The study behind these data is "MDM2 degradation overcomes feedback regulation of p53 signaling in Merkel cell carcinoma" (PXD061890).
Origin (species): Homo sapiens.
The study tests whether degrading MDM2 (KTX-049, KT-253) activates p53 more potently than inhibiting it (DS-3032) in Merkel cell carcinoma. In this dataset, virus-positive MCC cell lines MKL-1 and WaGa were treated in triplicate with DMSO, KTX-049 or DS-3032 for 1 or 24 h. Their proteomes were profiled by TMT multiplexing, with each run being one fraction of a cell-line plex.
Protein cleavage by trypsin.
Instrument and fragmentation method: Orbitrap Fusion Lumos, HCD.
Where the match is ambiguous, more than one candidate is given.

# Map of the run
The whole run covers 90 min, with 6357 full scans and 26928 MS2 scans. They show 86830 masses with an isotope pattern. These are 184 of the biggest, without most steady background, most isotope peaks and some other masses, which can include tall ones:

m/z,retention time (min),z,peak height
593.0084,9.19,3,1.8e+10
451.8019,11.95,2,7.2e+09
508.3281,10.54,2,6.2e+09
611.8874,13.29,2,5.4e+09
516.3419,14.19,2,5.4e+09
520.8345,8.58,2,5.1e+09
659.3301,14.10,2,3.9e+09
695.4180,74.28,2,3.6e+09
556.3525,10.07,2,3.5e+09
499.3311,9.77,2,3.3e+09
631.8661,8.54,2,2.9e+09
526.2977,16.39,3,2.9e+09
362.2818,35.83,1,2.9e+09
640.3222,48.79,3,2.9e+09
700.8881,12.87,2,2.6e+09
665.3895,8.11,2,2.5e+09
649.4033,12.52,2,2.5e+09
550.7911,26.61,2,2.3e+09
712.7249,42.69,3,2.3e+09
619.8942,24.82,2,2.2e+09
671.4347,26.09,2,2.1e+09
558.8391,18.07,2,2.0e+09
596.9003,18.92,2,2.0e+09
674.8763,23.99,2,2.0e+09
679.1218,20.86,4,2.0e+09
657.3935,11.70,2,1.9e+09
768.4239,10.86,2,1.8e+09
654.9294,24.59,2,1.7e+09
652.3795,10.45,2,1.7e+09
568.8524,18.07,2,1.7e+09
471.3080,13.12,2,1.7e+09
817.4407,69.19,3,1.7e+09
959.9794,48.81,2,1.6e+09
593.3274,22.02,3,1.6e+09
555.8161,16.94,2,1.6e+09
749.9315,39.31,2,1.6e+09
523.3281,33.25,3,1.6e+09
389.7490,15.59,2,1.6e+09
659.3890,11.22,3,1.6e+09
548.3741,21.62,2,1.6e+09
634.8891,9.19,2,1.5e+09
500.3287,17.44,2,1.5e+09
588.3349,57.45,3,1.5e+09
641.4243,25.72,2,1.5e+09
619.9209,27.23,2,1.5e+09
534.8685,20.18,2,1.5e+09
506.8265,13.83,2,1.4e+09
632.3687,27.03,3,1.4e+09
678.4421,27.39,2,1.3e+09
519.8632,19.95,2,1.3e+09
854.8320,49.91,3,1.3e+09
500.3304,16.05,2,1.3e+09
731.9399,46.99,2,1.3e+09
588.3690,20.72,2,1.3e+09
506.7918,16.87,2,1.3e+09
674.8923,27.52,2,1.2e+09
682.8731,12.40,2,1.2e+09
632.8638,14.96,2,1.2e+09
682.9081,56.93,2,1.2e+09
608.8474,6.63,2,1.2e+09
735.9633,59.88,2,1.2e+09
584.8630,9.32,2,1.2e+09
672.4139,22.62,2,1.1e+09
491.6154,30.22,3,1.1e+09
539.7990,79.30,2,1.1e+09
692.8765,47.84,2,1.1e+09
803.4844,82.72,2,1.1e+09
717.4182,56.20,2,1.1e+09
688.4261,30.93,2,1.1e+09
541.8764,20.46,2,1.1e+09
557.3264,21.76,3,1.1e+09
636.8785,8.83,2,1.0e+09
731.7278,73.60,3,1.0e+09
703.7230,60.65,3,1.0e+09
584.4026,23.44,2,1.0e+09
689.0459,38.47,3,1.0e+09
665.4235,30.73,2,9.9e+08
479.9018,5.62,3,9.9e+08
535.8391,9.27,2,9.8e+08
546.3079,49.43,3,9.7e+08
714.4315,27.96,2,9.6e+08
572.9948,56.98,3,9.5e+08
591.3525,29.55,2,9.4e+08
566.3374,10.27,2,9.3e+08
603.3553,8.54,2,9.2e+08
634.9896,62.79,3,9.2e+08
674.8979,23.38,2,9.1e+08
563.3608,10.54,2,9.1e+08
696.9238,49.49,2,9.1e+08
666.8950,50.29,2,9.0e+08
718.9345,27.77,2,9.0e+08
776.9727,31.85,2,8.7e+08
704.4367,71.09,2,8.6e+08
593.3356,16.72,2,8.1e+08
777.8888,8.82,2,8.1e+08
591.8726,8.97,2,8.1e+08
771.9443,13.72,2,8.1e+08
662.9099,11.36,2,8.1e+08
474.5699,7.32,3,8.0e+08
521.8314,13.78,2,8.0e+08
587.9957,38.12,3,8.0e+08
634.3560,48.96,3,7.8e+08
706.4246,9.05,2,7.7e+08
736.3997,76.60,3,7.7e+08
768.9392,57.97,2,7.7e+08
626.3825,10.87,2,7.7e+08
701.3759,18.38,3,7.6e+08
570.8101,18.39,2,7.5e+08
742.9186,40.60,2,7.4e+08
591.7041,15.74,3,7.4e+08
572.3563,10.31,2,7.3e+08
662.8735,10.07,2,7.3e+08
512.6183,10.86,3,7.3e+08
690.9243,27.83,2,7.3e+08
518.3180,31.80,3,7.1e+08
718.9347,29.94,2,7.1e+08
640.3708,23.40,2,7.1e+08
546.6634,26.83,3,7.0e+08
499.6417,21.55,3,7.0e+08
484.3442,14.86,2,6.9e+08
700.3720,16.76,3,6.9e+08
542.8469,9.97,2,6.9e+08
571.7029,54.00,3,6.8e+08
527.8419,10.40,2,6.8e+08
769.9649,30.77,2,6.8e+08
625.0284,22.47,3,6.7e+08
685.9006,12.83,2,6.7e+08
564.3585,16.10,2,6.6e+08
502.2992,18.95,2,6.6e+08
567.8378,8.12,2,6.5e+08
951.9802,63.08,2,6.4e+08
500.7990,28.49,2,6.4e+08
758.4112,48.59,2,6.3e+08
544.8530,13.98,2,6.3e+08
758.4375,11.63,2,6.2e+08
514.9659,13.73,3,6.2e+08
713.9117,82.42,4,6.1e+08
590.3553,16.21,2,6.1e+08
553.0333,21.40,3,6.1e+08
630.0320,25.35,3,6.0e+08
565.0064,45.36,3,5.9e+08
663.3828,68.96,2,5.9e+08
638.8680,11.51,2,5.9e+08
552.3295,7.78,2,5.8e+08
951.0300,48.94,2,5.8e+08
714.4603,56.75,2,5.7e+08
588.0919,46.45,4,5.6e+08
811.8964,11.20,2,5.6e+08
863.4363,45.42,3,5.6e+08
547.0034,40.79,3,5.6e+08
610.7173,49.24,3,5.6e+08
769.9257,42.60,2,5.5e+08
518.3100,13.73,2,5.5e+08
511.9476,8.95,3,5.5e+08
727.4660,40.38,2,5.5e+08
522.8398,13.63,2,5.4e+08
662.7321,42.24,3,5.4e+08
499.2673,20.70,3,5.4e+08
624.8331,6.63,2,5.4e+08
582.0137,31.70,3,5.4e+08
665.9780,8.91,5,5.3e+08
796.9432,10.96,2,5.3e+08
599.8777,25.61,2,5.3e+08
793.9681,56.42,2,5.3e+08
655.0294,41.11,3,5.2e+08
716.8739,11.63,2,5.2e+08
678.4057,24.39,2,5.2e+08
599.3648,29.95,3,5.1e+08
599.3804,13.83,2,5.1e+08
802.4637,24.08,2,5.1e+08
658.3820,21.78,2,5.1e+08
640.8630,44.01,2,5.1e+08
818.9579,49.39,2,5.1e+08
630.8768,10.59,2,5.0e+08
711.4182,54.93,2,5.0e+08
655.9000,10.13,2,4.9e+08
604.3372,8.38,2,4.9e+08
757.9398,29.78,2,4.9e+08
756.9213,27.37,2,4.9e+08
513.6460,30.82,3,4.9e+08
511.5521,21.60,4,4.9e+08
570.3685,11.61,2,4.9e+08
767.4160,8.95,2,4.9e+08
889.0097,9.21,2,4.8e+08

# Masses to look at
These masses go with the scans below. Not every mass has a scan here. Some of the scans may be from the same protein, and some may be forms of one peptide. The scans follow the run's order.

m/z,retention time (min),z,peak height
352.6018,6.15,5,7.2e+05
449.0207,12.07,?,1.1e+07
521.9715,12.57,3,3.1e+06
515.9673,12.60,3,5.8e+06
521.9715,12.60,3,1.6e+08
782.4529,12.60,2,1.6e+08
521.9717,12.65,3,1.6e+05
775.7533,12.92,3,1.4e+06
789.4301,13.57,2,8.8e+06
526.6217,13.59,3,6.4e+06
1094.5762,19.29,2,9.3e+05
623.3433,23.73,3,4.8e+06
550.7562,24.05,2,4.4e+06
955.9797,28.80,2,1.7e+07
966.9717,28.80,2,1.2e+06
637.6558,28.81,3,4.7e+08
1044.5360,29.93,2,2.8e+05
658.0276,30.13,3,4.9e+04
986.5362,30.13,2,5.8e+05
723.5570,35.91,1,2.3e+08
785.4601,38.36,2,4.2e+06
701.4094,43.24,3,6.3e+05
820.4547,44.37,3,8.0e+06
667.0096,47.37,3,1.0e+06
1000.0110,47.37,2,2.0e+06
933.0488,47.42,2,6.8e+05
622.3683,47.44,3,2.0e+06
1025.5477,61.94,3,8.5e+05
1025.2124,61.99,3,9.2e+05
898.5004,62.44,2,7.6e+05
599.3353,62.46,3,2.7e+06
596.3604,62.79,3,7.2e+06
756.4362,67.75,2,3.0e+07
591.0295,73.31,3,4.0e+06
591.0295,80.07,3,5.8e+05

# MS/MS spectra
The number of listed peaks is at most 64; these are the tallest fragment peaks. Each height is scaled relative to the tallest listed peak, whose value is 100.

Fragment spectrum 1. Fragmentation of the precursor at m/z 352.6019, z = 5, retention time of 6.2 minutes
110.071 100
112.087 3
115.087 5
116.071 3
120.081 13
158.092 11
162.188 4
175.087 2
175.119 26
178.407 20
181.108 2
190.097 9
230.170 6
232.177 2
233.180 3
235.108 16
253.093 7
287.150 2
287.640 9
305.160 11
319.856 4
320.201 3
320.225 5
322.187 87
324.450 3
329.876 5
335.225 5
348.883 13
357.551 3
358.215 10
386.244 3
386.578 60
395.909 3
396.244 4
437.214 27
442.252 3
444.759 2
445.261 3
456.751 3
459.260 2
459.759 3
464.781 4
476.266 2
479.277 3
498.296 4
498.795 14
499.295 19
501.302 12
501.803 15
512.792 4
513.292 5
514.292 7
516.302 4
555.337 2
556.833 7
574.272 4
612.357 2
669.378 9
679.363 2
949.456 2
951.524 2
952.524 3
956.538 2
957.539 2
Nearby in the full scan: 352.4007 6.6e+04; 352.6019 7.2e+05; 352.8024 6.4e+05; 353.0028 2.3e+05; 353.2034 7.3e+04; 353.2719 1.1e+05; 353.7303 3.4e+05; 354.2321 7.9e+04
Fragment ions: nothing assigned
Likeliest peptide: no peptide assigned

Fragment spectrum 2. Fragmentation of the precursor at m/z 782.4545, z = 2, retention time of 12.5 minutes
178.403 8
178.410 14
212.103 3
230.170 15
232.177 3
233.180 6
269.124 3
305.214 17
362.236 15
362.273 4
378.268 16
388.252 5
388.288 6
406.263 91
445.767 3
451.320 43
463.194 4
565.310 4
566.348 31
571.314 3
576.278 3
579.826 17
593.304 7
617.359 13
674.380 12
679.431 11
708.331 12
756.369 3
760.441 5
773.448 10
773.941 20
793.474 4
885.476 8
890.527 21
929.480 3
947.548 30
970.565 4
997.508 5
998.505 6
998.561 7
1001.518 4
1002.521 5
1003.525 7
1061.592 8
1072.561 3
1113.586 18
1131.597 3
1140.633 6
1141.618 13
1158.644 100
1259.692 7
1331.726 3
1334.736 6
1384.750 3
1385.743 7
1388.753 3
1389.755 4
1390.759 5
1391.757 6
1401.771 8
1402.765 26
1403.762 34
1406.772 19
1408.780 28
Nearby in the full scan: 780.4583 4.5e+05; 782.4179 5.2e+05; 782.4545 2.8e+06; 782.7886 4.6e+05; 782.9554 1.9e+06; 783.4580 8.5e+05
Fragment ions:
m/z 451.320: y1
m/z 566.348: y2
m/z 679.431: y3
m/z 793.474: y4
m/z 890.527: y5
m/z 445.767: y5++
m/z 947.548: y6
m/z 1061.592: y7
m/z 1158.644: y8
m/z 579.826: y8++
m/z 406.263: b1
m/z 617.359: b3
m/z 674.380: b4
m/z 885.476: b6
m/z 998.561: b7
m/z 1113.586: b8
m/z 1140.633: y8-H2O
m/z 1141.618: y8-NH3
m/z 571.314: y8-NH3++
m/z 378.268: a1
m/z 970.565: a7
m/z 773.448: precursor-H2O++
m/z 773.941: precursor-NH3++
m/z 212.103: int PN
m/z 269.124: int PNG
m/z 593.304: int PNGPNI
m/z 305.214: whole tag
Likeliest peptide: (tmtpro)-TPNGPNIDK(tmtpro), very strong, 99%
Source protein: Heat shock protein 105 kDa (HSPH1, Q92598)

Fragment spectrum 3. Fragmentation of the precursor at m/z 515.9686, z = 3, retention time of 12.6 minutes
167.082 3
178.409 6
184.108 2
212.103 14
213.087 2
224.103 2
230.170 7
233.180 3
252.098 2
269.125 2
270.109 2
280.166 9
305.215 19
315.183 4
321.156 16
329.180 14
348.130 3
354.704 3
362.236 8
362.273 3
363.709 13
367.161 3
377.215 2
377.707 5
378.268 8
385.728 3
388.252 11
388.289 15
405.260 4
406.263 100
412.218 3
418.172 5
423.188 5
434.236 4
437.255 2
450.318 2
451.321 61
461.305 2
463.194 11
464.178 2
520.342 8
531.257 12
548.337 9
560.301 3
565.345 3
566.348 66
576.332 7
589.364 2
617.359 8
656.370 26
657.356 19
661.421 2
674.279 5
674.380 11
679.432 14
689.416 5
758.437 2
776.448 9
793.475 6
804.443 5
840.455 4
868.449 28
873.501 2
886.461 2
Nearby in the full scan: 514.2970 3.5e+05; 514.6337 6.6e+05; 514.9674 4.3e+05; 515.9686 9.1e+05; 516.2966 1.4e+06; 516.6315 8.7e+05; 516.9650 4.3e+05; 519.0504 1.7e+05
Fragment ions: nothing assigned
Likeliest peptide: no confident match

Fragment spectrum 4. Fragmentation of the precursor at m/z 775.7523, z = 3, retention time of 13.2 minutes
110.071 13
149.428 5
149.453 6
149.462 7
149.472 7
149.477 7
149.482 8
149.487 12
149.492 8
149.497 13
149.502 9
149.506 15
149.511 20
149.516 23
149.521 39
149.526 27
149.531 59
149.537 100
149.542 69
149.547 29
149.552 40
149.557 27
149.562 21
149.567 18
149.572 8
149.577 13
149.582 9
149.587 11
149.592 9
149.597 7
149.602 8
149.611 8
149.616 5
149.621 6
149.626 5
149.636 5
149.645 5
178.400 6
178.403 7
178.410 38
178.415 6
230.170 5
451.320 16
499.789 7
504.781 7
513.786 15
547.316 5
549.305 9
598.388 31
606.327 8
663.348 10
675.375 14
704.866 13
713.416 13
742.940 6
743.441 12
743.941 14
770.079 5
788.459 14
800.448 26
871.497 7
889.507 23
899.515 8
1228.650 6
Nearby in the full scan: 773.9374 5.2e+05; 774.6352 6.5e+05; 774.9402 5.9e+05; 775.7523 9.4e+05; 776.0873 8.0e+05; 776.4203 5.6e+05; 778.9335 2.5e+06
Fragment ions:
m/z 451.320: y1
m/z 598.388: y2
m/z 713.416: y3
m/z 800.448: y4
m/z 899.515: y5
m/z 1228.650: y8
m/z 547.316: b2
m/z 675.375: b3
m/z 788.459: b4
m/z 889.507: b5
m/z 513.786: b6++
m/z 549.305: b7++
m/z 606.327: b8++
m/z 663.348: b9++
m/z 871.497: b5-H2O
m/z 504.781: b6-H2O++
m/z 704.866: b10-H2O++
m/z 770.079: precursor-NH3+++
m/z 110.071: imm(H)
Likeliest peptide: (tmtpro)-NQQITHANNTVSN(deam)FK(tmtpro), very strong, 99%
Source protein: Heat shock protein 105 kDa (HSPH1, Q92598)

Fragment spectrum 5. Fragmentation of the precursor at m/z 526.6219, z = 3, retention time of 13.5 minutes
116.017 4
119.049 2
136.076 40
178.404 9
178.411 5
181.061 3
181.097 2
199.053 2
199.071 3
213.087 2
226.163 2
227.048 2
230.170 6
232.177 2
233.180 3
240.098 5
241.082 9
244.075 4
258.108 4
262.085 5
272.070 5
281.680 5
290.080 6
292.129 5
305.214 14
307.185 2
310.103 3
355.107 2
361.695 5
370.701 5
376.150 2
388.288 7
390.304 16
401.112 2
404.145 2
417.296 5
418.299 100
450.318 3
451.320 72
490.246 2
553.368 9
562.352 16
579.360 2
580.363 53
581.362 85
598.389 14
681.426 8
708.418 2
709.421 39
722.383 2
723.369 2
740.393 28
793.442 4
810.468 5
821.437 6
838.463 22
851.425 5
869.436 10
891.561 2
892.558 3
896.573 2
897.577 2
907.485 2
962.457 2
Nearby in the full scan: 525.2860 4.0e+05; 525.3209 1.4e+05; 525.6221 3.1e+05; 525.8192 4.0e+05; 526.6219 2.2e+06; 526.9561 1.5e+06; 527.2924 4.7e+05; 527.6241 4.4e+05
Fragment ions:
m/z 451.320: y1
m/z 226.163: y1++
m/z 580.363: y2
m/z 740.393: y3
m/z 370.701: y3++
m/z 869.436: y4
m/z 418.299: b1
m/z 581.362: b2
m/z 709.421: b3
m/z 838.463: b4
m/z 562.352: y2-H2O
m/z 281.680: y2-H2O++
m/z 722.383: y3-H2O
m/z 723.369: y3-NH3
m/z 361.695: y3-H2O++
m/z 851.425: y4-H2O
m/z 490.246: y5-H2O++
m/z 821.437: b4-NH3
m/z 390.304: a1
m/z 553.368: a2
m/z 681.426: a3
m/z 810.468: a4
m/z 240.098: int QE-H2O
m/z 258.108: int QE
m/z 262.085: int EC(cam)-CO
m/z 272.070: int EC(cam)-H2O
m/z 290.080: int EC(cam)
m/z 292.129: int YQ
m/z 136.076: imm(Y)
m/z 305.214: whole tag
Likeliest peptide: (tmtpro)-LYQEC(cam)EK(tmtpro), very strong, 99%
Source protein: Heat shock protein 105 kDa (HSPH1, Q92598) (or a close relative)

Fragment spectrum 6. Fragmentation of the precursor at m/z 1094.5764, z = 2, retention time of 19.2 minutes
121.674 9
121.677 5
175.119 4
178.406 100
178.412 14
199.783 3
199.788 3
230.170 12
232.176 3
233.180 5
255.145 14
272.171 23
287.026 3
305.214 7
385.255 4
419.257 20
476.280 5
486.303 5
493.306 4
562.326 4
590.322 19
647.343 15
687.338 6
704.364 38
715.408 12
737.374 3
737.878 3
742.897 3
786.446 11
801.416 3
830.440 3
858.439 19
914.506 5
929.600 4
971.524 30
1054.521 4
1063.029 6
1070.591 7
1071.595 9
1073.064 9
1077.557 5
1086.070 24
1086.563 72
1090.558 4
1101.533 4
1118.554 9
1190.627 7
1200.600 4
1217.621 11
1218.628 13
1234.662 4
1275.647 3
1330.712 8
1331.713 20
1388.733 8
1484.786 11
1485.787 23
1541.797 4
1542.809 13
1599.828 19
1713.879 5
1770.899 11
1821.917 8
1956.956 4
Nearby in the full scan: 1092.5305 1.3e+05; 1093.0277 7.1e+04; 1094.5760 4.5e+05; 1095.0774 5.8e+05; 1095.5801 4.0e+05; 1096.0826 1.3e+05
Fragment ions:
m/z 175.119: y1
m/z 272.171: y2
m/z 385.255: y3
m/z 486.303: y4
m/z 715.408: y7
m/z 786.446: y8
m/z 914.506: y9
m/z 971.524: y10
m/z 1070.591: y11
m/z 1330.712: y13
m/z 1484.786: y15
m/z 742.897: y15++
m/z 1541.797: y16
m/z 419.257: b1
m/z 476.280: b2
m/z 590.322: b3
m/z 647.343: b4
m/z 704.364: b5
m/z 801.416: b6
m/z 858.439: b7
m/z 1118.554: b9
m/z 1217.621: b10
m/z 255.145: y2-NH3
m/z 687.338: b5-NH3
m/z 1101.533: b9-NH3
m/z 1200.600: b10-NH3
m/z 562.326: a3
m/z 830.440: a7
m/z 1090.558: a9
m/z 1086.070: precursor-NH3++
m/z 305.214: whole tag
m/z 1071.595: y11 iso1
m/z 1218.628: b10 iso1
Likeliest peptide: (tmtpro)-NGNGGPGPYVGQAGTATLPR, very strong, 99%
Source protein: Catenin delta-1 (CTNND1, O60716)

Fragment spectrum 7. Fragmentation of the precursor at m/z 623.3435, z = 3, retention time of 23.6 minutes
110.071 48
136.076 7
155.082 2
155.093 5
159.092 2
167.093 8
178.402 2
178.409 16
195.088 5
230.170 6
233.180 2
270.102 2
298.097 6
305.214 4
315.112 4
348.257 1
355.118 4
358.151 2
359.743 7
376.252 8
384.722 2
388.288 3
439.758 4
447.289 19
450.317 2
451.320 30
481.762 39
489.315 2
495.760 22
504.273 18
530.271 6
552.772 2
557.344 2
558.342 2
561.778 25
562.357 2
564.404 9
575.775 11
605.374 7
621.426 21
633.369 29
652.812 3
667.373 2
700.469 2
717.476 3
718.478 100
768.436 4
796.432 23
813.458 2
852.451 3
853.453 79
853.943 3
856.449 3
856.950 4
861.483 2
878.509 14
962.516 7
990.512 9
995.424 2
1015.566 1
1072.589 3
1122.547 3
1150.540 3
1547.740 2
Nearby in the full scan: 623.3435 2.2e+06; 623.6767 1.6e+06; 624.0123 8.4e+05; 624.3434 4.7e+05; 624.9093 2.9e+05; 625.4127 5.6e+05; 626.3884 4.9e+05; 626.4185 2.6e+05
Fragment ions:
m/z 451.320: y1
m/z 564.404: y2
m/z 621.426: y3
m/z 718.478: y4
m/z 359.743: y4++
m/z 878.509: y5
m/z 439.758: y5++
m/z 1015.566: y6
m/z 1072.589: y7
m/z 376.252: b1
m/z 447.289: b2
m/z 633.369: b3
m/z 796.432: b4
m/z 853.453: b5
m/z 990.512: b6
m/z 495.760: b6++
m/z 1150.540: b7
m/z 575.775: b7++
m/z 652.812: b9++
m/z 700.469: y4-H2O
m/z 861.483: y5-NH3
m/z 348.257: a1
m/z 605.374: a3
m/z 768.436: a4
m/z 962.516: a6
m/z 1122.547: a7
m/z 155.082: int PG
m/z 167.093: int GH-CO
m/z 195.088: int GH
m/z 270.102: int HC(cam)-CO
m/z 298.097: int HC(cam)
m/z 315.112: int C(cam)PG
m/z 355.118: int GHC(cam)
m/z 358.151: int YGH
m/z 110.071: imm(H)
m/z 136.076: imm(Y)
m/z 159.092: imm(W)
m/z 305.214: whole tag
Likeliest peptide: (tmtpro)-AAWYGHC(cam)PGLK(tmtpro), very strong, 99%
Source protein: Pyruvate dehydrogenase E1 component subunit beta, mitochondrial (PDHB, P11177)

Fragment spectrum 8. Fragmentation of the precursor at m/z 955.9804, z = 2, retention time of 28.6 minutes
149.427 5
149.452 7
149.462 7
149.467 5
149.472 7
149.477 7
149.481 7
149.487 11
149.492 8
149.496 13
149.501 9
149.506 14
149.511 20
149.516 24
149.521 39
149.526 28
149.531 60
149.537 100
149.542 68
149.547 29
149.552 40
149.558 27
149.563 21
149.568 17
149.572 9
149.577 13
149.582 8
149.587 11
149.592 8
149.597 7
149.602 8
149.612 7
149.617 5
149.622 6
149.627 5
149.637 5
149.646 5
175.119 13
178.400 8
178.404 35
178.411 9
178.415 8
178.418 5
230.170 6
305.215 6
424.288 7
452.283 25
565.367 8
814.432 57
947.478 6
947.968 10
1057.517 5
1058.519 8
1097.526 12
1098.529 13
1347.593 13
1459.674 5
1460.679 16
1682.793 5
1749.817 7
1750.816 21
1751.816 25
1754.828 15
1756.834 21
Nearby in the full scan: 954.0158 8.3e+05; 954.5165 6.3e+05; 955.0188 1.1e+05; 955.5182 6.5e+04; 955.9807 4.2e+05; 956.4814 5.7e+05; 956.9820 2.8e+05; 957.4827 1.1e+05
Fragment ions:
m/z 175.119: y1
m/z 814.432: y6
m/z 1057.517: y8
m/z 1459.674: y11
m/z 452.283: b1
m/z 565.367: b2
m/z 1097.526: b6
m/z 424.288: a1
m/z 305.215: whole tag
m/z 1098.529: b6 iso1
Likeliest peptide: (tmtpro)-FIC(cam)EQDHQNFLR, strong, 90%
Source protein: Heat shock protein 105 kDa (HSPH1, Q92598)

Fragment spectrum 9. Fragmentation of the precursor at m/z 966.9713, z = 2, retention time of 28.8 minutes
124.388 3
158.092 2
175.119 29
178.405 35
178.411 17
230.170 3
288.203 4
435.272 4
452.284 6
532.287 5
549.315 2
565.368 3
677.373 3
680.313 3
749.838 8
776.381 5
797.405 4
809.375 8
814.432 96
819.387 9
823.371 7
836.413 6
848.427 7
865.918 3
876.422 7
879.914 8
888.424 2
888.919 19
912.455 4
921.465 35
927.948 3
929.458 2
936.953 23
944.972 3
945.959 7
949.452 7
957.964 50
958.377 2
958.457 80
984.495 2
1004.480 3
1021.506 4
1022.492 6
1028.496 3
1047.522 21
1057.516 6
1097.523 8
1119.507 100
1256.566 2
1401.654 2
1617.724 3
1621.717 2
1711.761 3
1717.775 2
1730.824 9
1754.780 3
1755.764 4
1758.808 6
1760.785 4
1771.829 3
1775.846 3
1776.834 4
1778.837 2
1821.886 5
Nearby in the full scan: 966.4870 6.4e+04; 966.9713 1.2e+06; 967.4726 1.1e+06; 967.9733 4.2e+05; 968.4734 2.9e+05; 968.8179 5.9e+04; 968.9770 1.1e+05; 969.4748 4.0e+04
Relative to scan 8, the neutral mass is about 21.98 Da heavier. Shared peaks include scan 8's b1, b2, y1, y6 and y8. Shifted by that mass: scan 8's b6 to 1119.507.
Fragment ions:
m/z 175.119: y1
m/z 288.203: y2
m/z 435.272: y3
m/z 549.315: y4
m/z 677.373: y5
m/z 814.432: y6
m/z 929.458: y7
m/z 1057.516: y8
m/z 452.284: b1
m/z 565.368: b2
m/z 876.422: b4
m/z 1004.480: b5
m/z 1119.507: b6
m/z 1256.566: b7
m/z 749.838: b9++
m/z 823.371: b10++
m/z 1758.808: b11
m/z 879.914: b11++
m/z 158.092: y1-NH3
m/z 532.287: y4-NH3
m/z 797.405: y6-NH3
m/z 848.427: a4
m/z 1730.824: a11
m/z 957.964: precursor-H2O++
m/z 958.457: precursor-NH3++
Likeliest peptide: (tmtpro)-FIC(cam)EQDHQNFLR plus a sodium ion in place of a proton (+21.982 Da), site not determined, strong, 90%
Source protein: Heat shock protein 105 kDa (HSPH1, Q92598)

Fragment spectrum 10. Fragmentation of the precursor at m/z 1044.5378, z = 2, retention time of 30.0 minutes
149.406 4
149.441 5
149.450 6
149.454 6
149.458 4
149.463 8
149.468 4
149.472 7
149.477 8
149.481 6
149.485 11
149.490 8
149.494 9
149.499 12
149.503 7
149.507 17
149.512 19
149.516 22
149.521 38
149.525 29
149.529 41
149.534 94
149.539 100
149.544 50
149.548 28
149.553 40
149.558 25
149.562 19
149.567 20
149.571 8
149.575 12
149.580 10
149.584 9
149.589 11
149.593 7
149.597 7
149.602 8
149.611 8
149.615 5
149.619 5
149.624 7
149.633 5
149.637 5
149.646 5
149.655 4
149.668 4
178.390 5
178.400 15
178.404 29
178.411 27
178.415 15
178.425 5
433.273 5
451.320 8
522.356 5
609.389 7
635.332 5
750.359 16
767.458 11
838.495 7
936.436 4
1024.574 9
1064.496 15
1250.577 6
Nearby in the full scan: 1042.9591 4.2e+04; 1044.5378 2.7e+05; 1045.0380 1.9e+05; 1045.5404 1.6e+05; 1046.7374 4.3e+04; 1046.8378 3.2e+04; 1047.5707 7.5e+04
Fragment ions:
m/z 451.320: y1
m/z 522.356: y2
m/z 609.389: y3
m/z 767.458: y5
m/z 838.495: y6
m/z 1024.574: y7
m/z 433.273: b1
m/z 635.332: b3
m/z 750.359: b4
m/z 936.436: b5
m/z 1064.496: b6
m/z 1250.577: b7
Likeliest peptide: (tmtpro)-QSDDWQWASASAK(tmtpro), strong, 90%
Source protein: HAUS augmin-like complex subunit 7 (HAUS7, Q99871)

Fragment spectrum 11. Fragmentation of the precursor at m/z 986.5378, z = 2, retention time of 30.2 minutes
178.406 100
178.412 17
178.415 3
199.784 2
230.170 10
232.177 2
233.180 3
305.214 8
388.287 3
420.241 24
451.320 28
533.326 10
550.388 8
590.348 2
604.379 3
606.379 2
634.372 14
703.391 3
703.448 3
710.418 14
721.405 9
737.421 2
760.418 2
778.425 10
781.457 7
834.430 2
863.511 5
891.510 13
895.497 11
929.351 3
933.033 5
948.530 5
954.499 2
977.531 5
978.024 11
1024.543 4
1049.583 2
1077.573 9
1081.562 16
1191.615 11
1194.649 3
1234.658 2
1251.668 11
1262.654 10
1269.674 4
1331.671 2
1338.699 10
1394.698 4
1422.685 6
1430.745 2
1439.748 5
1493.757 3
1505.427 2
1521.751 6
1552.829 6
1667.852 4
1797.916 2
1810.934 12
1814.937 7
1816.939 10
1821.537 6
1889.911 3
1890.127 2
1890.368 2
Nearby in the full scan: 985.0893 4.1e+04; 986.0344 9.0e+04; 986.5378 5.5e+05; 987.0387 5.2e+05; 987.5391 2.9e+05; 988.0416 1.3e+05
Fragment ions:
m/z 451.320: y1
m/z 550.388: y2
m/z 710.418: y3
m/z 781.457: y4
m/z 895.497: y5
m/z 1024.543: y6
m/z 1081.562: y7
m/z 1194.649: y8
m/z 1251.668: y9
m/z 1338.699: y10
m/z 1439.748: y11
m/z 1552.829: y12
m/z 420.241: b1
m/z 533.326: b2
m/z 634.372: b3
m/z 721.405: b4
m/z 778.425: b5
m/z 891.510: b6
m/z 948.530: b7
m/z 1077.573: b8
m/z 1191.615: b9
m/z 1262.654: b10
m/z 1422.685: b11
m/z 1521.751: b12
m/z 703.391: b4-H2O
m/z 760.418: b5-H2O
m/z 606.379: a3
m/z 863.511: a6
m/z 1049.583: a8
m/z 1234.658: a10
m/z 1394.698: a11
m/z 1493.757: a12
m/z 977.531: precursor-H2O++
m/z 978.024: precursor-NH3++
m/z 305.214: whole tag
Likeliest peptide: (tmtpro)-DLTSGLGENAC(cam)VK(tmtpro), very strong, 99%
Source protein: E3 ubiquitin-protein ligase UBR3 (UBR3, Q6ZT12)

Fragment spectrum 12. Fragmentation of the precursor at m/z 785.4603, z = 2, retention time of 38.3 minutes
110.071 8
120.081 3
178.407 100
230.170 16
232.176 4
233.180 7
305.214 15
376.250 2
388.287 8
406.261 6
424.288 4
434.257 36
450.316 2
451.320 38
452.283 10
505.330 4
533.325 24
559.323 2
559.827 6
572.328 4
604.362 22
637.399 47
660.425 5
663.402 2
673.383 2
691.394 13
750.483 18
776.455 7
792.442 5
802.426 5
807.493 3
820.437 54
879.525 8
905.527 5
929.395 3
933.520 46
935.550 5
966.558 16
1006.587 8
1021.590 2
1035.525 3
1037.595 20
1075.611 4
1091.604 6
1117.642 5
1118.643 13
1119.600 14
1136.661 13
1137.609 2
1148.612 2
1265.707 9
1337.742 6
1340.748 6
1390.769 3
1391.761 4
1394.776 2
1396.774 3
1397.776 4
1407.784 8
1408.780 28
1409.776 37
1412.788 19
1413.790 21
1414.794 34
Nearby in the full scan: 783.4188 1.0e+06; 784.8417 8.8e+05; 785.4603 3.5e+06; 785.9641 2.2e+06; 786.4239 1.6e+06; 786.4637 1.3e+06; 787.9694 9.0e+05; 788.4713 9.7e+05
Fragment ions:
m/z 451.320: y1
m/z 637.399: y2
m/z 750.483: y3
m/z 879.525: y4
m/z 966.558: y5
m/z 1037.595: y6
m/z 1136.661: y7
m/z 434.257: b1
m/z 533.325: b2
m/z 604.362: b3
m/z 691.394: b4
m/z 820.437: b5
m/z 933.520: b6
m/z 1119.600: b7
m/z 1118.643: y7-H2O
m/z 559.827: y7-H2O++
m/z 673.383: b4-H2O
m/z 802.426: b5-H2O
m/z 406.261: a1
m/z 505.330: a2
m/z 663.402: a4
m/z 792.442: a5
m/z 905.527: a6
m/z 1091.604: a7
m/z 776.455: precursor-H2O++
m/z 305.214: whole tag
Likeliest peptide: (tmtpro)-EVASEIWK(tmtpro), very strong, 99%
Source protein: Neural cell adhesion molecule 2 (NCAM2, O15394)
Looks chimeric with: (tmtpro)-EIIFQAHIEEM(ox)NEK(tmtpro) (3+), giving b3 660.425, b4 807.493, b5 935.550, b6 1006.587

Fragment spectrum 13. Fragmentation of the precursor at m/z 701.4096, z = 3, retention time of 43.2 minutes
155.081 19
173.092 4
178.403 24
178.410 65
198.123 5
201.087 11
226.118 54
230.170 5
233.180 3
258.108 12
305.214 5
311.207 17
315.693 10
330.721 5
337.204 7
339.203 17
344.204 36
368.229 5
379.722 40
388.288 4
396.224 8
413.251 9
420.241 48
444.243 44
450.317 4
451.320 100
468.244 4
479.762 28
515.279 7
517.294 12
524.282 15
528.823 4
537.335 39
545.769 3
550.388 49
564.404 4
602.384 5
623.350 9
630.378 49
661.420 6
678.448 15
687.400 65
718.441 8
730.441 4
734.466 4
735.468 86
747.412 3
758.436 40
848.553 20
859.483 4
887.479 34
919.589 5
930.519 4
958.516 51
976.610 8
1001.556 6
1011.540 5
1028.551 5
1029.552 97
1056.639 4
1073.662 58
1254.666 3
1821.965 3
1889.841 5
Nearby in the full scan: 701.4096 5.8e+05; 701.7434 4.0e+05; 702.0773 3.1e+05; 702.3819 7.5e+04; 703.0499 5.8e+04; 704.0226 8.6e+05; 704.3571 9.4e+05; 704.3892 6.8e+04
Fragment ions:
m/z 451.320: y1
m/z 550.388: y2
m/z 678.448: y3
m/z 735.468: y4
m/z 848.553: y5
m/z 919.589: y6
m/z 976.610: y7
m/z 1073.662: y8
m/z 537.335: y8++
m/z 420.241: b1
m/z 517.294: b2
m/z 630.378: b3
m/z 687.400: b4
m/z 758.436: b5
m/z 887.479: b6
m/z 958.516: b7
m/z 1029.552: b8
m/z 1254.666: b11
m/z 661.420: y3-NH3
m/z 718.441: y4-NH3
m/z 1056.639: y8-NH3
m/z 528.823: y8-NH3++
m/z 1011.540: b8-H2O
m/z 602.384: a3
m/z 730.441: a5
m/z 859.483: a6
m/z 930.519: a7
m/z 1001.556: a8
m/z 155.081: int PG
m/z 173.092: int AE-CO
m/z 201.087: int AE
m/z 226.118: int APG
m/z 258.108: int GAE
m/z 339.203: int PLGA
m/z 396.224: int PGALG
m/z 468.244: int PLGAE
m/z 524.282: int PGALGQ
m/z 305.214: whole tag
Likeliest peptide: (tmtpro)-DPLGAEAAPGALGQVK(tmtpro), very strong, 99%
Source protein: Microprocessor complex subunit DGCR8 (DGCR8, Q8WYQ5)

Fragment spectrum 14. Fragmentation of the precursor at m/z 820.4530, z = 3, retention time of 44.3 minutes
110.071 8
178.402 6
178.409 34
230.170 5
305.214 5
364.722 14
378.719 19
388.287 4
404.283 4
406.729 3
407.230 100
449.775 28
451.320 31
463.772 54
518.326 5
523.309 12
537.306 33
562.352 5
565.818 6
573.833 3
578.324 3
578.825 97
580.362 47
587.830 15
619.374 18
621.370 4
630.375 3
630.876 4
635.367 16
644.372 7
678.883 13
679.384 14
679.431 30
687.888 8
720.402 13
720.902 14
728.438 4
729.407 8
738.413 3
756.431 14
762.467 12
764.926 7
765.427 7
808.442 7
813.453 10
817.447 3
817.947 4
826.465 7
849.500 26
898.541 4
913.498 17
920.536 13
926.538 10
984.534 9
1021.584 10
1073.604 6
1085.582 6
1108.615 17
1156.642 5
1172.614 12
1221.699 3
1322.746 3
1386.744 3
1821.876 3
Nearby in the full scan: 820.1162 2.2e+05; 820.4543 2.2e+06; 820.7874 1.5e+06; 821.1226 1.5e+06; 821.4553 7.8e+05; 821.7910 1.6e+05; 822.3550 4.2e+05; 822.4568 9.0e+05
Fragment ions:
m/z 451.320: y1
m/z 580.362: y2
m/z 679.431: y3
m/z 826.465: y4
m/z 913.498: y5
m/z 984.534: y6
m/z 1085.582: y7
m/z 1172.614: y8
m/z 1386.744: y10
m/z 404.283: b1
m/z 518.326: b2
m/z 619.374: b3
m/z 756.431: b4
m/z 378.719: b4++
m/z 813.453: b5
m/z 407.230: b5++
m/z 926.538: b6
m/z 463.772: b6++
m/z 1073.604: b7
m/z 537.306: b7++
m/z 587.830: b8++
m/z 644.372: b9++
m/z 687.888: b10++
m/z 738.413: b11++
m/z 817.447: b13++
m/z 562.352: y2-H2O
m/z 762.467: y4-CH4SO
m/z 849.500: y5-CH4SO
m/z 920.536: y6-CH4SO
m/z 1021.584: y7-CH4SO
m/z 1108.615: y8-CH4SO
m/z 1221.699: y9-CH4SO
m/z 1322.746: y10-CH4SO
m/z 1156.642: b8-H2O
m/z 578.825: b8-H2O++
m/z 635.367: b9-H2O++
m/z 678.883: b10-H2O++
m/z 729.407: b11-H2O++
m/z 764.926: b12-H2O++
m/z 728.438: a4
m/z 898.541: a6
m/z 110.071: imm(H)
m/z 305.214: whole tag
m/z 679.384: b10-H2O++ iso1
m/z 765.427: b12-H2O++ iso1
m/z 817.947: b13++ iso1
Likeliest peptide: (tmtpro)-VNTHGIFTISTASM(ox)VEK(tmtpro), very strong, 99%
Source protein: Heat shock protein 105 kDa (HSPH1, Q92598)

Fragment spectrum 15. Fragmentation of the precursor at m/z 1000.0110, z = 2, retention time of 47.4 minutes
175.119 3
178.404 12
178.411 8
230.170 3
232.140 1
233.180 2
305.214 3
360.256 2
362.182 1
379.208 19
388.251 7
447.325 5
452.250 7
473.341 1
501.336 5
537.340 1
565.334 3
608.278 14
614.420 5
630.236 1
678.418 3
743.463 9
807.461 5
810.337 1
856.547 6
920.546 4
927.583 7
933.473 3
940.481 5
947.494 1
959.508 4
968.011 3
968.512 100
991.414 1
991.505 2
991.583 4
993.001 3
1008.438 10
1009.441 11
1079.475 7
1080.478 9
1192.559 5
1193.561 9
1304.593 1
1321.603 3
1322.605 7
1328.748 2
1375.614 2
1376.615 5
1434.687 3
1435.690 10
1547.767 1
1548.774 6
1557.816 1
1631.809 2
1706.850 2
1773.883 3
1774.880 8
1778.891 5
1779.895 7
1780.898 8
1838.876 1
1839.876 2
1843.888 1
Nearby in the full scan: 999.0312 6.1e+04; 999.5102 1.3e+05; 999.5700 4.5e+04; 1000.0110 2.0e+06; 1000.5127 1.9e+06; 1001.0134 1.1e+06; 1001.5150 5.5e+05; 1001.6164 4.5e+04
Fragment ions:
m/z 175.119: y1
m/z 232.140: y2
m/z 379.208: y3
m/z 608.278: y5
m/z 810.337: y7
m/z 1008.438: y9
m/z 1079.475: y10
m/z 1192.559: y11
m/z 1321.603: y12
m/z 1434.687: y13
m/z 1547.767: y14
m/z 452.250: b1
m/z 565.334: b2
m/z 678.418: b3
m/z 807.461: b4
m/z 920.546: b5
m/z 991.583: b6
m/z 362.182: y3-NH3
m/z 991.414: y9-NH3
m/z 501.336: b2-CH4SO
m/z 614.420: b3-CH4SO
m/z 743.463: b4-CH4SO
m/z 856.547: b5-CH4SO
m/z 927.583: b6-CH4SO
m/z 537.340: a2
m/z 968.011: precursor-CH4SO++
m/z 991.505: precursor-NH3++
m/z 630.236: int PTSDND
m/z 305.214: whole tag
m/z 1009.441: y9 iso1
Likeliest peptide: (tmtpro)-M(ox)ILEIAPTSDNDFGR, very strong, 99%
Source protein: Neural cell adhesion molecule 2 (NCAM2, O15394)

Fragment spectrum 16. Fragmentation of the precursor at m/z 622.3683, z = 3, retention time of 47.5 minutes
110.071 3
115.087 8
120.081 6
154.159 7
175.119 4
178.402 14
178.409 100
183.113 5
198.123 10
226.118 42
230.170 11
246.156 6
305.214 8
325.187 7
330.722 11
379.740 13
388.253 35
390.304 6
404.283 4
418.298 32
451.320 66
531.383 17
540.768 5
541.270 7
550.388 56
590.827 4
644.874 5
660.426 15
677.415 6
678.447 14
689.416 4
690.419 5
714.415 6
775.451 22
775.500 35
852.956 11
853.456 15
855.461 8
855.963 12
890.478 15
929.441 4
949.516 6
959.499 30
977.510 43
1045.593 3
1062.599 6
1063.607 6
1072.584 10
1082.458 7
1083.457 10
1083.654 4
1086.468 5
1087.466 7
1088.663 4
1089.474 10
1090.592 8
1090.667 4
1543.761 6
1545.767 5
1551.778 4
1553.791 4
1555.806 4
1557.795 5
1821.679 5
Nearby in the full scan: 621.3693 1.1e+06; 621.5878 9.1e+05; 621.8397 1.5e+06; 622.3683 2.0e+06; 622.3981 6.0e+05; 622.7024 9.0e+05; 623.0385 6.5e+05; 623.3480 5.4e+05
Fragment ions:
m/z 451.320: y1
m/z 550.388: y2
m/z 678.447: y3
m/z 775.500: y4
m/z 388.253: y4++
m/z 418.298: b1
m/z 531.383: b2
m/z 660.426: b3
m/z 775.451: b4
m/z 890.478: b5
m/z 977.510: b6
m/z 1090.592: b7
m/z 379.740: y4-NH3++
m/z 959.499: b6-H2O
m/z 1072.584: b7-H2O
m/z 390.304: a1
m/z 949.516: a6
m/z 1062.599: a7
m/z 198.123: int PQ-CO
m/z 226.118: int PQ
m/z 325.187: int PQV
m/z 305.214: whole tag
m/z 1063.607: a7 iso1
Likeliest peptide: (tmtpro)-ILEDN(deam)SIPQVK(tmtpro), very strong, 99%
Source protein: Pyruvate dehydrogenase E1 component subunit beta, mitochondrial (PDHB, P11177)

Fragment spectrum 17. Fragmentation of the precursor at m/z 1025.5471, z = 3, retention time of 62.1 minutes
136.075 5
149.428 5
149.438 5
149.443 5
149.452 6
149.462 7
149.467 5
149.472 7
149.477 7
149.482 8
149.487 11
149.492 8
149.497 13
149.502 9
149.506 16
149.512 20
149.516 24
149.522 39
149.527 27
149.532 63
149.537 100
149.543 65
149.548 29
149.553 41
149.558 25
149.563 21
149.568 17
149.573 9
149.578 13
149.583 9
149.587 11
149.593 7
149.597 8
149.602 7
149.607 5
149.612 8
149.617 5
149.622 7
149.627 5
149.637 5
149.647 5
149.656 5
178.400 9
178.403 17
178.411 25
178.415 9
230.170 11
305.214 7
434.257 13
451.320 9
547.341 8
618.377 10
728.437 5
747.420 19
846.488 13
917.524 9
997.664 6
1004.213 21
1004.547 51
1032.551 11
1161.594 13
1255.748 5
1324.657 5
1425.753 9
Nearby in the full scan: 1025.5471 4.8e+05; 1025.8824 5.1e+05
Fragment ions:
m/z 451.320: y1
m/z 997.664: y3
m/z 1255.748: y5
m/z 728.437: y7++
m/z 434.257: b1
m/z 547.341: b2
m/z 618.377: b3
m/z 747.420: b4
m/z 846.488: b5
m/z 917.524: b6
m/z 1032.551: b7
m/z 1161.594: b8
m/z 1324.657: b9
m/z 136.075: imm(Y)
m/z 305.214: whole tag
Likeliest peptide: (tmtpro)-ELAEVADEYM(ox)FSLEENK(tmtpro)K(tmtpro) with an M+1 precursor, strong, 90%
Source protein: Lysine-specific demethylase 4A (KDM4A, O75164)

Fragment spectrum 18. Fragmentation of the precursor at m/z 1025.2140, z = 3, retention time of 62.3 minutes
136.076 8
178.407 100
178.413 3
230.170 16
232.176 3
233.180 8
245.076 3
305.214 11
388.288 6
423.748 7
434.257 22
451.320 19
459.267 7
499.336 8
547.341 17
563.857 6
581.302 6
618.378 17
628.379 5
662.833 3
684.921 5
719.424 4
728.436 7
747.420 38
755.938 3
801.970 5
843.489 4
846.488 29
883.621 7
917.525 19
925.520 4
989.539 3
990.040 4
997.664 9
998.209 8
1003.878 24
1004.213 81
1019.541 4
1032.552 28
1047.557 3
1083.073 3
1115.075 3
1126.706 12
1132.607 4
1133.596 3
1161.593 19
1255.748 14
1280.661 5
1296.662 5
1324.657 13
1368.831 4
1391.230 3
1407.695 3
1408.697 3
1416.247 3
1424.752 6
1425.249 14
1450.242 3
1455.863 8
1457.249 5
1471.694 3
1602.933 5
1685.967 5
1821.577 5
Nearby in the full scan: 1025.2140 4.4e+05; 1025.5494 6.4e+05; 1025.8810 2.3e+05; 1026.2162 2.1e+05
Fragment ions:
m/z 451.320: y1
m/z 883.621: y2
m/z 997.664: y3
m/z 499.336: y3++
m/z 1126.706: y4
m/z 563.857: y4++
m/z 1255.748: y5
m/z 628.379: y5++
m/z 1368.831: y6
m/z 684.921: y6++
m/z 1455.863: y7
m/z 728.436: y7++
m/z 1602.933: y8
m/z 801.970: y8++
m/z 434.257: b1
m/z 547.341: b2
m/z 618.378: b3
m/z 747.420: b4
m/z 846.488: b5
m/z 917.525: b6
m/z 1032.552: b7
m/z 1161.593: b8
m/z 1324.657: b9
m/z 1471.694: b10
m/z 719.424: y7-H2O++
m/z 1685.967: y9-CH4SO
m/z 1407.695: b10-CH4SO
m/z 1133.596: a8
m/z 1296.662: a9
m/z 1003.878: precursor-CH4SO+++
m/z 1019.541: precursor-NH3+++
m/z 245.076: int DE
m/z 136.076: imm(Y)
m/z 305.214: whole tag
m/z 1004.213: precursor-CH4SO+++ iso1
m/z 1408.697: b10-CH4SO iso1
Likeliest peptide: (tmtpro)-ELAEVADEYM(ox)FSLEENK(tmtpro)K(tmtpro), very strong, 99%
Source protein: Lysine-specific demethylase 4A (KDM4A, O75164)

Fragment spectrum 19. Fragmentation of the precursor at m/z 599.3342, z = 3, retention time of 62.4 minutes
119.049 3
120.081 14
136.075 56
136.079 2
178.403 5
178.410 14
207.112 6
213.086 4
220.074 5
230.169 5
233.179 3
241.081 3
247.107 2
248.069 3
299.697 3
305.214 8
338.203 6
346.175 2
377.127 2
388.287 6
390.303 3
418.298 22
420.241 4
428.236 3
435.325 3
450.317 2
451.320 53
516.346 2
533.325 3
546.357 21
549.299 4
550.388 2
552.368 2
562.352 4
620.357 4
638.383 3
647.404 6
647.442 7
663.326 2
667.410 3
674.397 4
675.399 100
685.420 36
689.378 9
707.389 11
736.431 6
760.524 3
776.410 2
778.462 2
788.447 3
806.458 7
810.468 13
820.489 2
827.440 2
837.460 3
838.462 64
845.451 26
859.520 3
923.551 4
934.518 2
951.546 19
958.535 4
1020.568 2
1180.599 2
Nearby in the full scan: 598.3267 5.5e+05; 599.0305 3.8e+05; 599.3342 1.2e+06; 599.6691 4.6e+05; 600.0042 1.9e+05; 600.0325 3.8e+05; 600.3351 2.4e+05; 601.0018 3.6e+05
Fragment ions:
m/z 451.320: y1
m/z 299.697: y2++
m/z 685.420: y3
m/z 845.451: y4
m/z 958.535: y5
m/z 418.298: b1
m/z 546.357: b2
m/z 675.399: b3
m/z 838.462: b4
m/z 951.546: b5
m/z 667.410: y3-H2O
m/z 827.440: y4-H2O
m/z 934.518: b5-NH3
m/z 1180.599: b7-H2O
m/z 390.303: a1
m/z 647.404: a3
m/z 810.468: a4
m/z 923.551: a5
m/z 220.074: int C(cam)S-CO
m/z 248.069: int C(cam)S
m/z 120.081: imm(F)
m/z 136.075: imm(Y)
m/z 305.214: whole tag
Likeliest peptide: (tmtpro)-LQEYLC(cam)SFK(tmtpro), very strong, 99%
Source protein: La-related protein 1B (LARP1B, Q659C4)

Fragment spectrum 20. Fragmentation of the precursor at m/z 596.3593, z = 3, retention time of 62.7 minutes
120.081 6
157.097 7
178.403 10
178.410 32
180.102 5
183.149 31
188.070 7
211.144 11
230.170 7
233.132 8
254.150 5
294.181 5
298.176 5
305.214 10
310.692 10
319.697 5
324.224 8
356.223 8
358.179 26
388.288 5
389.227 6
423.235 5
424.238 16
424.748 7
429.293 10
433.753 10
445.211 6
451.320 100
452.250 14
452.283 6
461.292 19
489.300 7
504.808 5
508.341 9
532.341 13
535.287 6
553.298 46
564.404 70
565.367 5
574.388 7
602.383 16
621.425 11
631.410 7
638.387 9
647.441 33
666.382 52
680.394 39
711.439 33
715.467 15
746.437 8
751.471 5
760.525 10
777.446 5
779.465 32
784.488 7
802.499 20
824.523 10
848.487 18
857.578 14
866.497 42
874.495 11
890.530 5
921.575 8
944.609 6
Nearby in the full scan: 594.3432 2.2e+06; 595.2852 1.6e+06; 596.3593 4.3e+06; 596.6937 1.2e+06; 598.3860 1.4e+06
Fragment ions:
m/z 451.320: y1
m/z 564.404: y2
m/z 711.439: y3
m/z 356.223: y3++
m/z 824.523: y4
m/z 921.575: y5
m/z 461.292: y5++
m/z 504.808: y6++
m/z 452.250: b1
m/z 553.298: b2
m/z 666.382: b3
m/z 779.465: b4
m/z 866.497: b5
m/z 647.441: y3-CH4SO
m/z 324.224: y3-CH4SO++
m/z 760.525: y4-CH4SO
m/z 857.578: y5-CH4SO
m/z 429.293: y5-CH4SO++
m/z 944.609: y6-CH4SO
m/z 489.300: b2-CH4SO
m/z 535.287: b2-H2O
m/z 602.383: b3-CH4SO
m/z 715.467: b4-CH4SO
m/z 802.499: b5-CH4SO
m/z 848.487: b5-H2O
m/z 638.387: a3
m/z 751.471: a4
m/z 183.149: int PL-CO
m/z 211.144: int PL
m/z 298.176: int ISP
m/z 358.179: int PLM(ox)
m/z 445.211: int SPLM(ox)
m/z 305.214: whole tag
Likeliest peptide: (tmtpro)-M(ox)TLISPLM(ox)LK(tmtpro), very strong, 99%
Source protein: Lysine-specific demethylase 4A (KDM4A, O75164)

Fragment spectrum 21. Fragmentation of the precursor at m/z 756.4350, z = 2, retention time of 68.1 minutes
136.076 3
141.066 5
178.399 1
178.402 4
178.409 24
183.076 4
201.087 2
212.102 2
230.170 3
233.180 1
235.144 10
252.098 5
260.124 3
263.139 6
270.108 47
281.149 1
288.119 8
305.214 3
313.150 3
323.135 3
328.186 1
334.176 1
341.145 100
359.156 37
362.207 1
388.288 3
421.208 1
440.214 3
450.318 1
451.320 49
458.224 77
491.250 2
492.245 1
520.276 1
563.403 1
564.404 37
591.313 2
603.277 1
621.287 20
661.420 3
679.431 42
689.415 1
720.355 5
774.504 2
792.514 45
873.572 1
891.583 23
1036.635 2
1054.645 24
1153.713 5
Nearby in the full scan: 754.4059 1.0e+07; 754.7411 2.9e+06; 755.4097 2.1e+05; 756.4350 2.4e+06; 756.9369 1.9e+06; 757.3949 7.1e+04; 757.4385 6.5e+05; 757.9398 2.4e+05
Fragment ions:
m/z 451.320: y1
m/z 564.404: y2
m/z 679.431: y3
m/z 792.514: y4
m/z 891.583: y5
m/z 1054.645: y6
m/z 1153.713: y7
m/z 201.087: b2
m/z 288.119: b3
m/z 359.156: b4
m/z 458.224: b5
m/z 621.287: b6
m/z 720.355: b7
m/z 661.420: y3-H2O
m/z 774.504: y4-H2O
m/z 873.572: y5-H2O
m/z 1036.635: y6-H2O
m/z 183.076: b2-H2O
m/z 270.108: b3-H2O
m/z 341.145: b4-H2O
m/z 440.214: b5-H2O
m/z 603.277: b6-H2O
m/z 260.124: a3
m/z 235.144: int VY-CO
m/z 263.139: int VY
m/z 328.186: int VLD
m/z 334.176: int AVY
m/z 362.207: int VYV
m/z 421.208: int SAVY
m/z 491.250: int YVLD
m/z 136.076: imm(Y)
m/z 305.214: whole tag
Likeliest peptide: (ac)-SASAVYVLDLK(tmtpro), very strong, 99%
Source protein: AP-1 complex subunit mu-1 (AP1M1, Q9BXS5)

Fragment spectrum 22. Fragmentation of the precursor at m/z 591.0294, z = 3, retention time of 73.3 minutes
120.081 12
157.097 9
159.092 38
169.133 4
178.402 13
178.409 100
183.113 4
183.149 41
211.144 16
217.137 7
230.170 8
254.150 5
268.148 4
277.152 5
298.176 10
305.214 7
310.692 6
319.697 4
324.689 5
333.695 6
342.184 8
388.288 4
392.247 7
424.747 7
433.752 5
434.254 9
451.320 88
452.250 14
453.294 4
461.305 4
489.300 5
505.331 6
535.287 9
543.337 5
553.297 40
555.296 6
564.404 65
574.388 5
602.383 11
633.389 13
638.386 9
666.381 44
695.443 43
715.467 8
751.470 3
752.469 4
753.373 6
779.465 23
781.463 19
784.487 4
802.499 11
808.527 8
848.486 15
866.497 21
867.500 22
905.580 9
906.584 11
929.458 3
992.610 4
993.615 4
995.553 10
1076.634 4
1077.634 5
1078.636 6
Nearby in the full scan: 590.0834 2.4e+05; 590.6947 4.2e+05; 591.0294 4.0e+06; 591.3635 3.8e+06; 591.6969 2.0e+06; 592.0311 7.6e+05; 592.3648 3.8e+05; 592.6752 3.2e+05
Against scan 20, this peptide measures about 15.99 Da lighter. Recurring here: scan 20's b1, b2, b3, b4, b5, y1 and y2. Shifted by that mass, divided by the ion's charge: scan 20's y3 to 695.443, y4 to 808.527, y5 to 905.580, y5++ to 453.294.
Fragment ions:
m/z 451.320: y1
m/z 564.404: y2
m/z 695.443: y3
m/z 808.527: y4
m/z 905.580: y5
m/z 453.294: y5++
m/z 992.610: y6
m/z 452.250: b1
m/z 553.297: b2
m/z 666.381: b3
m/z 779.465: b4
m/z 866.497: b5
m/z 1076.634: b7
m/z 489.300: b2-CH4SO
m/z 535.287: b2-H2O
m/z 602.383: b3-CH4SO
m/z 715.467: b4-CH4SO
m/z 802.499: b5-CH4SO
m/z 848.486: b5-H2O
m/z 638.386: a3
m/z 751.470: a4
m/z 183.149: int PL-CO
m/z 211.144: int PL
m/z 298.176: int ISP
m/z 342.184: int PLM
m/z 305.214: whole tag
m/z 867.500: b5 iso1
m/z 906.584: y5 iso1
m/z 993.615: y6 iso1
m/z 1077.634: b7 iso1
m/z 1078.636: b7 iso2
Likeliest peptide: (tmtpro)-M(ox)TLISPLMLK(tmtpro), very strong, 99%
Source protein: Lysine-specific demethylase 4A (KDM4A, O75164)

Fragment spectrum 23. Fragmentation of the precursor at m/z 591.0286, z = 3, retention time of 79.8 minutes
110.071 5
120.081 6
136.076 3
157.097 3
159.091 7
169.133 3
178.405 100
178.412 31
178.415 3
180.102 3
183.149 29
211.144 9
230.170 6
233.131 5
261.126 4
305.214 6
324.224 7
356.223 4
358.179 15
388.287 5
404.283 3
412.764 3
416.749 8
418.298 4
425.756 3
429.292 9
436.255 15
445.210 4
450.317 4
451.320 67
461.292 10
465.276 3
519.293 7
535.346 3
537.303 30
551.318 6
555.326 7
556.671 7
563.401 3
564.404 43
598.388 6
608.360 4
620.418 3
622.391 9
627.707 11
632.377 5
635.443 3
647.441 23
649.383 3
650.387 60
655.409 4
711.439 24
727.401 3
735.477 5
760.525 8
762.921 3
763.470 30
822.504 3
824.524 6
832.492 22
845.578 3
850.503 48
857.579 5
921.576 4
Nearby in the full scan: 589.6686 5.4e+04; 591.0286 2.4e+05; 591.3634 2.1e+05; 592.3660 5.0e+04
Against scan 20, this peptide measures about 15.99 Da lighter. The peaks in common include that scan's y1, y2, y3, y3++, y4, y5 and y5++. Shifted by that mass: scan 20's b1 to 436.255, b2 to 537.303, b3 to 650.387, b4 to 763.470, b5 to 850.503.
Fragment ions:
m/z 451.320: y1
m/z 564.404: y2
m/z 711.439: y3
m/z 356.223: y3++
m/z 824.524: y4
m/z 412.764: y4++
m/z 921.576: y5
m/z 461.292: y5++
m/z 436.255: b1
m/z 537.303: b2
m/z 650.387: b3
m/z 763.470: b4
m/z 850.503: b5
m/z 647.441: y3-CH4SO
m/z 324.224: y3-CH4SO++
m/z 760.525: y4-CH4SO
m/z 857.579: y5-CH4SO
m/z 429.292: y5-CH4SO++
m/z 519.293: b2-H2O
m/z 632.377: b3-H2O
m/z 832.492: b5-H2O
m/z 622.391: a3
m/z 735.477: a4
m/z 822.504: a5
m/z 183.149: int PL-CO
m/z 211.144: int PL
m/z 233.131: int LM(ox)-CO
m/z 261.126: int LM(ox)
m/z 358.179: int PLM(ox)
m/z 445.210: int SPLM(ox)
m/z 305.214: whole tag
Likeliest peptide: (tmtpro)-MTLISPLM(ox)LK(tmtpro), very strong, 99%
Source protein: Lysine-specific demethylase 4A (KDM4A, O75164)

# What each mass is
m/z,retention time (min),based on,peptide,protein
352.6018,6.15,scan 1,unlabelled,-
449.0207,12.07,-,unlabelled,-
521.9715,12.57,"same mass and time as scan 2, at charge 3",(tmtpro)-TPNGPNIDK(tmtpro),HSPH1
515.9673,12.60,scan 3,unlabelled,-
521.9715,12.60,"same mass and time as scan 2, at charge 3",(tmtpro)-TPNGPNIDK(tmtpro),HSPH1
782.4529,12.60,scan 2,(tmtpro)-TPNGPNIDK(tmtpro),HSPH1
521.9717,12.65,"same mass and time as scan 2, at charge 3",(tmtpro)-TPNGPNIDK(tmtpro),HSPH1
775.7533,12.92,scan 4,(tmtpro)-NQQITHANNTVSN(deam)FK(tmtpro),HSPH1
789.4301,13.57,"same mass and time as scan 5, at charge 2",(tmtpro)-LYQEC(cam)EK(tmtpro),HSPH1 (or a close relative)
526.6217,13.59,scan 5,(tmtpro)-LYQEC(cam)EK(tmtpro),HSPH1 (or a close relative)
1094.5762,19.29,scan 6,(tmtpro)-NGNGGPGPYVGQAGTATLPR,CTNND1
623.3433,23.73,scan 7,(tmtpro)-AAWYGHC(cam)PGLK(tmtpro),PDHB
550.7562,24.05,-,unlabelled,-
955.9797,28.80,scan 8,(tmtpro)-FIC(cam)EQDHQNFLR,HSPH1
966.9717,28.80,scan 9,"(tmtpro)-FIC(cam)EQDHQNFLR plus a sodium ion in place of a proton (+21.982 Da), site not determined",HSPH1
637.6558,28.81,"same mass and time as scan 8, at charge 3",(tmtpro)-FIC(cam)EQDHQNFLR,HSPH1
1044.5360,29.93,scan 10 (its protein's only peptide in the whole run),(tmtpro)-QSDDWQWASASAK(tmtpro),HAUS7 (rests on one peptide)
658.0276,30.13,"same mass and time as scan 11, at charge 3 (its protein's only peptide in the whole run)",(tmtpro)-DLTSGLGENAC(cam)VK(tmtpro),UBR3 (rests on one peptide)
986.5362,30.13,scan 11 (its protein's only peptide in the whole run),(tmtpro)-DLTSGLGENAC(cam)VK(tmtpro),UBR3 (rests on one peptide)
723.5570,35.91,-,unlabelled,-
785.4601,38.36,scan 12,(tmtpro)-EVASEIWK(tmtpro),NCAM2
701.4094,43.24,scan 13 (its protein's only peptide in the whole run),(tmtpro)-DPLGAEAAPGALGQVK(tmtpro),DGCR8 (rests on one peptide)
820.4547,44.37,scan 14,(tmtpro)-VNTHGIFTISTASM(ox)VEK(tmtpro),HSPH1
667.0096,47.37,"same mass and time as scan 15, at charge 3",(tmtpro)-M(ox)ILEIAPTSDNDFGR,NCAM2
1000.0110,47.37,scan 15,(tmtpro)-M(ox)ILEIAPTSDNDFGR,NCAM2
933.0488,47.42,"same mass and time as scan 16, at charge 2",(tmtpro)-ILEDN(deam)SIPQVK(tmtpro),PDHB
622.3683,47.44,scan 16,(tmtpro)-ILEDN(deam)SIPQVK(tmtpro),PDHB
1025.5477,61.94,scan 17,(tmtpro)-ELAEVADEYM(ox)FSLEENK(tmtpro)K(tmtpro) with an M+1 precursor,KDM4A
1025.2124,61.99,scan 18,(tmtpro)-ELAEVADEYM(ox)FSLEENK(tmtpro)K(tmtpro),KDM4A
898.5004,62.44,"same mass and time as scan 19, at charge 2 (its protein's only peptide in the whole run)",(tmtpro)-LQEYLC(cam)SFK(tmtpro),LARP1B (rests on one peptide)
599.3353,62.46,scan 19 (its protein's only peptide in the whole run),(tmtpro)-LQEYLC(cam)SFK(tmtpro),LARP1B (rests on one peptide)
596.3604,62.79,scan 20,(tmtpro)-M(ox)TLISPLM(ox)LK(tmtpro),KDM4A
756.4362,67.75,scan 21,(ac)-SASAVYVLDLK(tmtpro),AP1M1
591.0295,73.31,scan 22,(tmtpro)-M(ox)TLISPLMLK(tmtpro),KDM4A
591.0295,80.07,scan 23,(tmtpro)-MTLISPLM(ox)LK(tmtpro),KDM4A

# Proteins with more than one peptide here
- Scans 2, 4, 5, 8, 9 and 14: 5 peptides of Heat shock protein 105 kDa (HSPH1, Q92598). These scans cover residues 54-68, 266-272, 484-500, 656-667 and 815-823 of its 858 residues. 1 of the peptides could also come from a close relative.
- Scans 7 and 16: 2 peptides of Pyruvate dehydrogenase E1 component subunit beta, mitochondrial (PDHB, P11177). These scans cover residues 163-173 and 337-347 of its 359 residues.
- Scans 12 and 15: 2 peptides of Neural cell adhesion molecule 2 (NCAM2, O15394). These scans cover residues 458-472 and 536-543 of its 837 residues.
- Scans 17, 18, 20, 22 and 23: 2 peptides of Lysine-specific demethylase 4A (KDM4A, O75164). These scans cover residues 242-251 and 575-592 of its 1064 residues.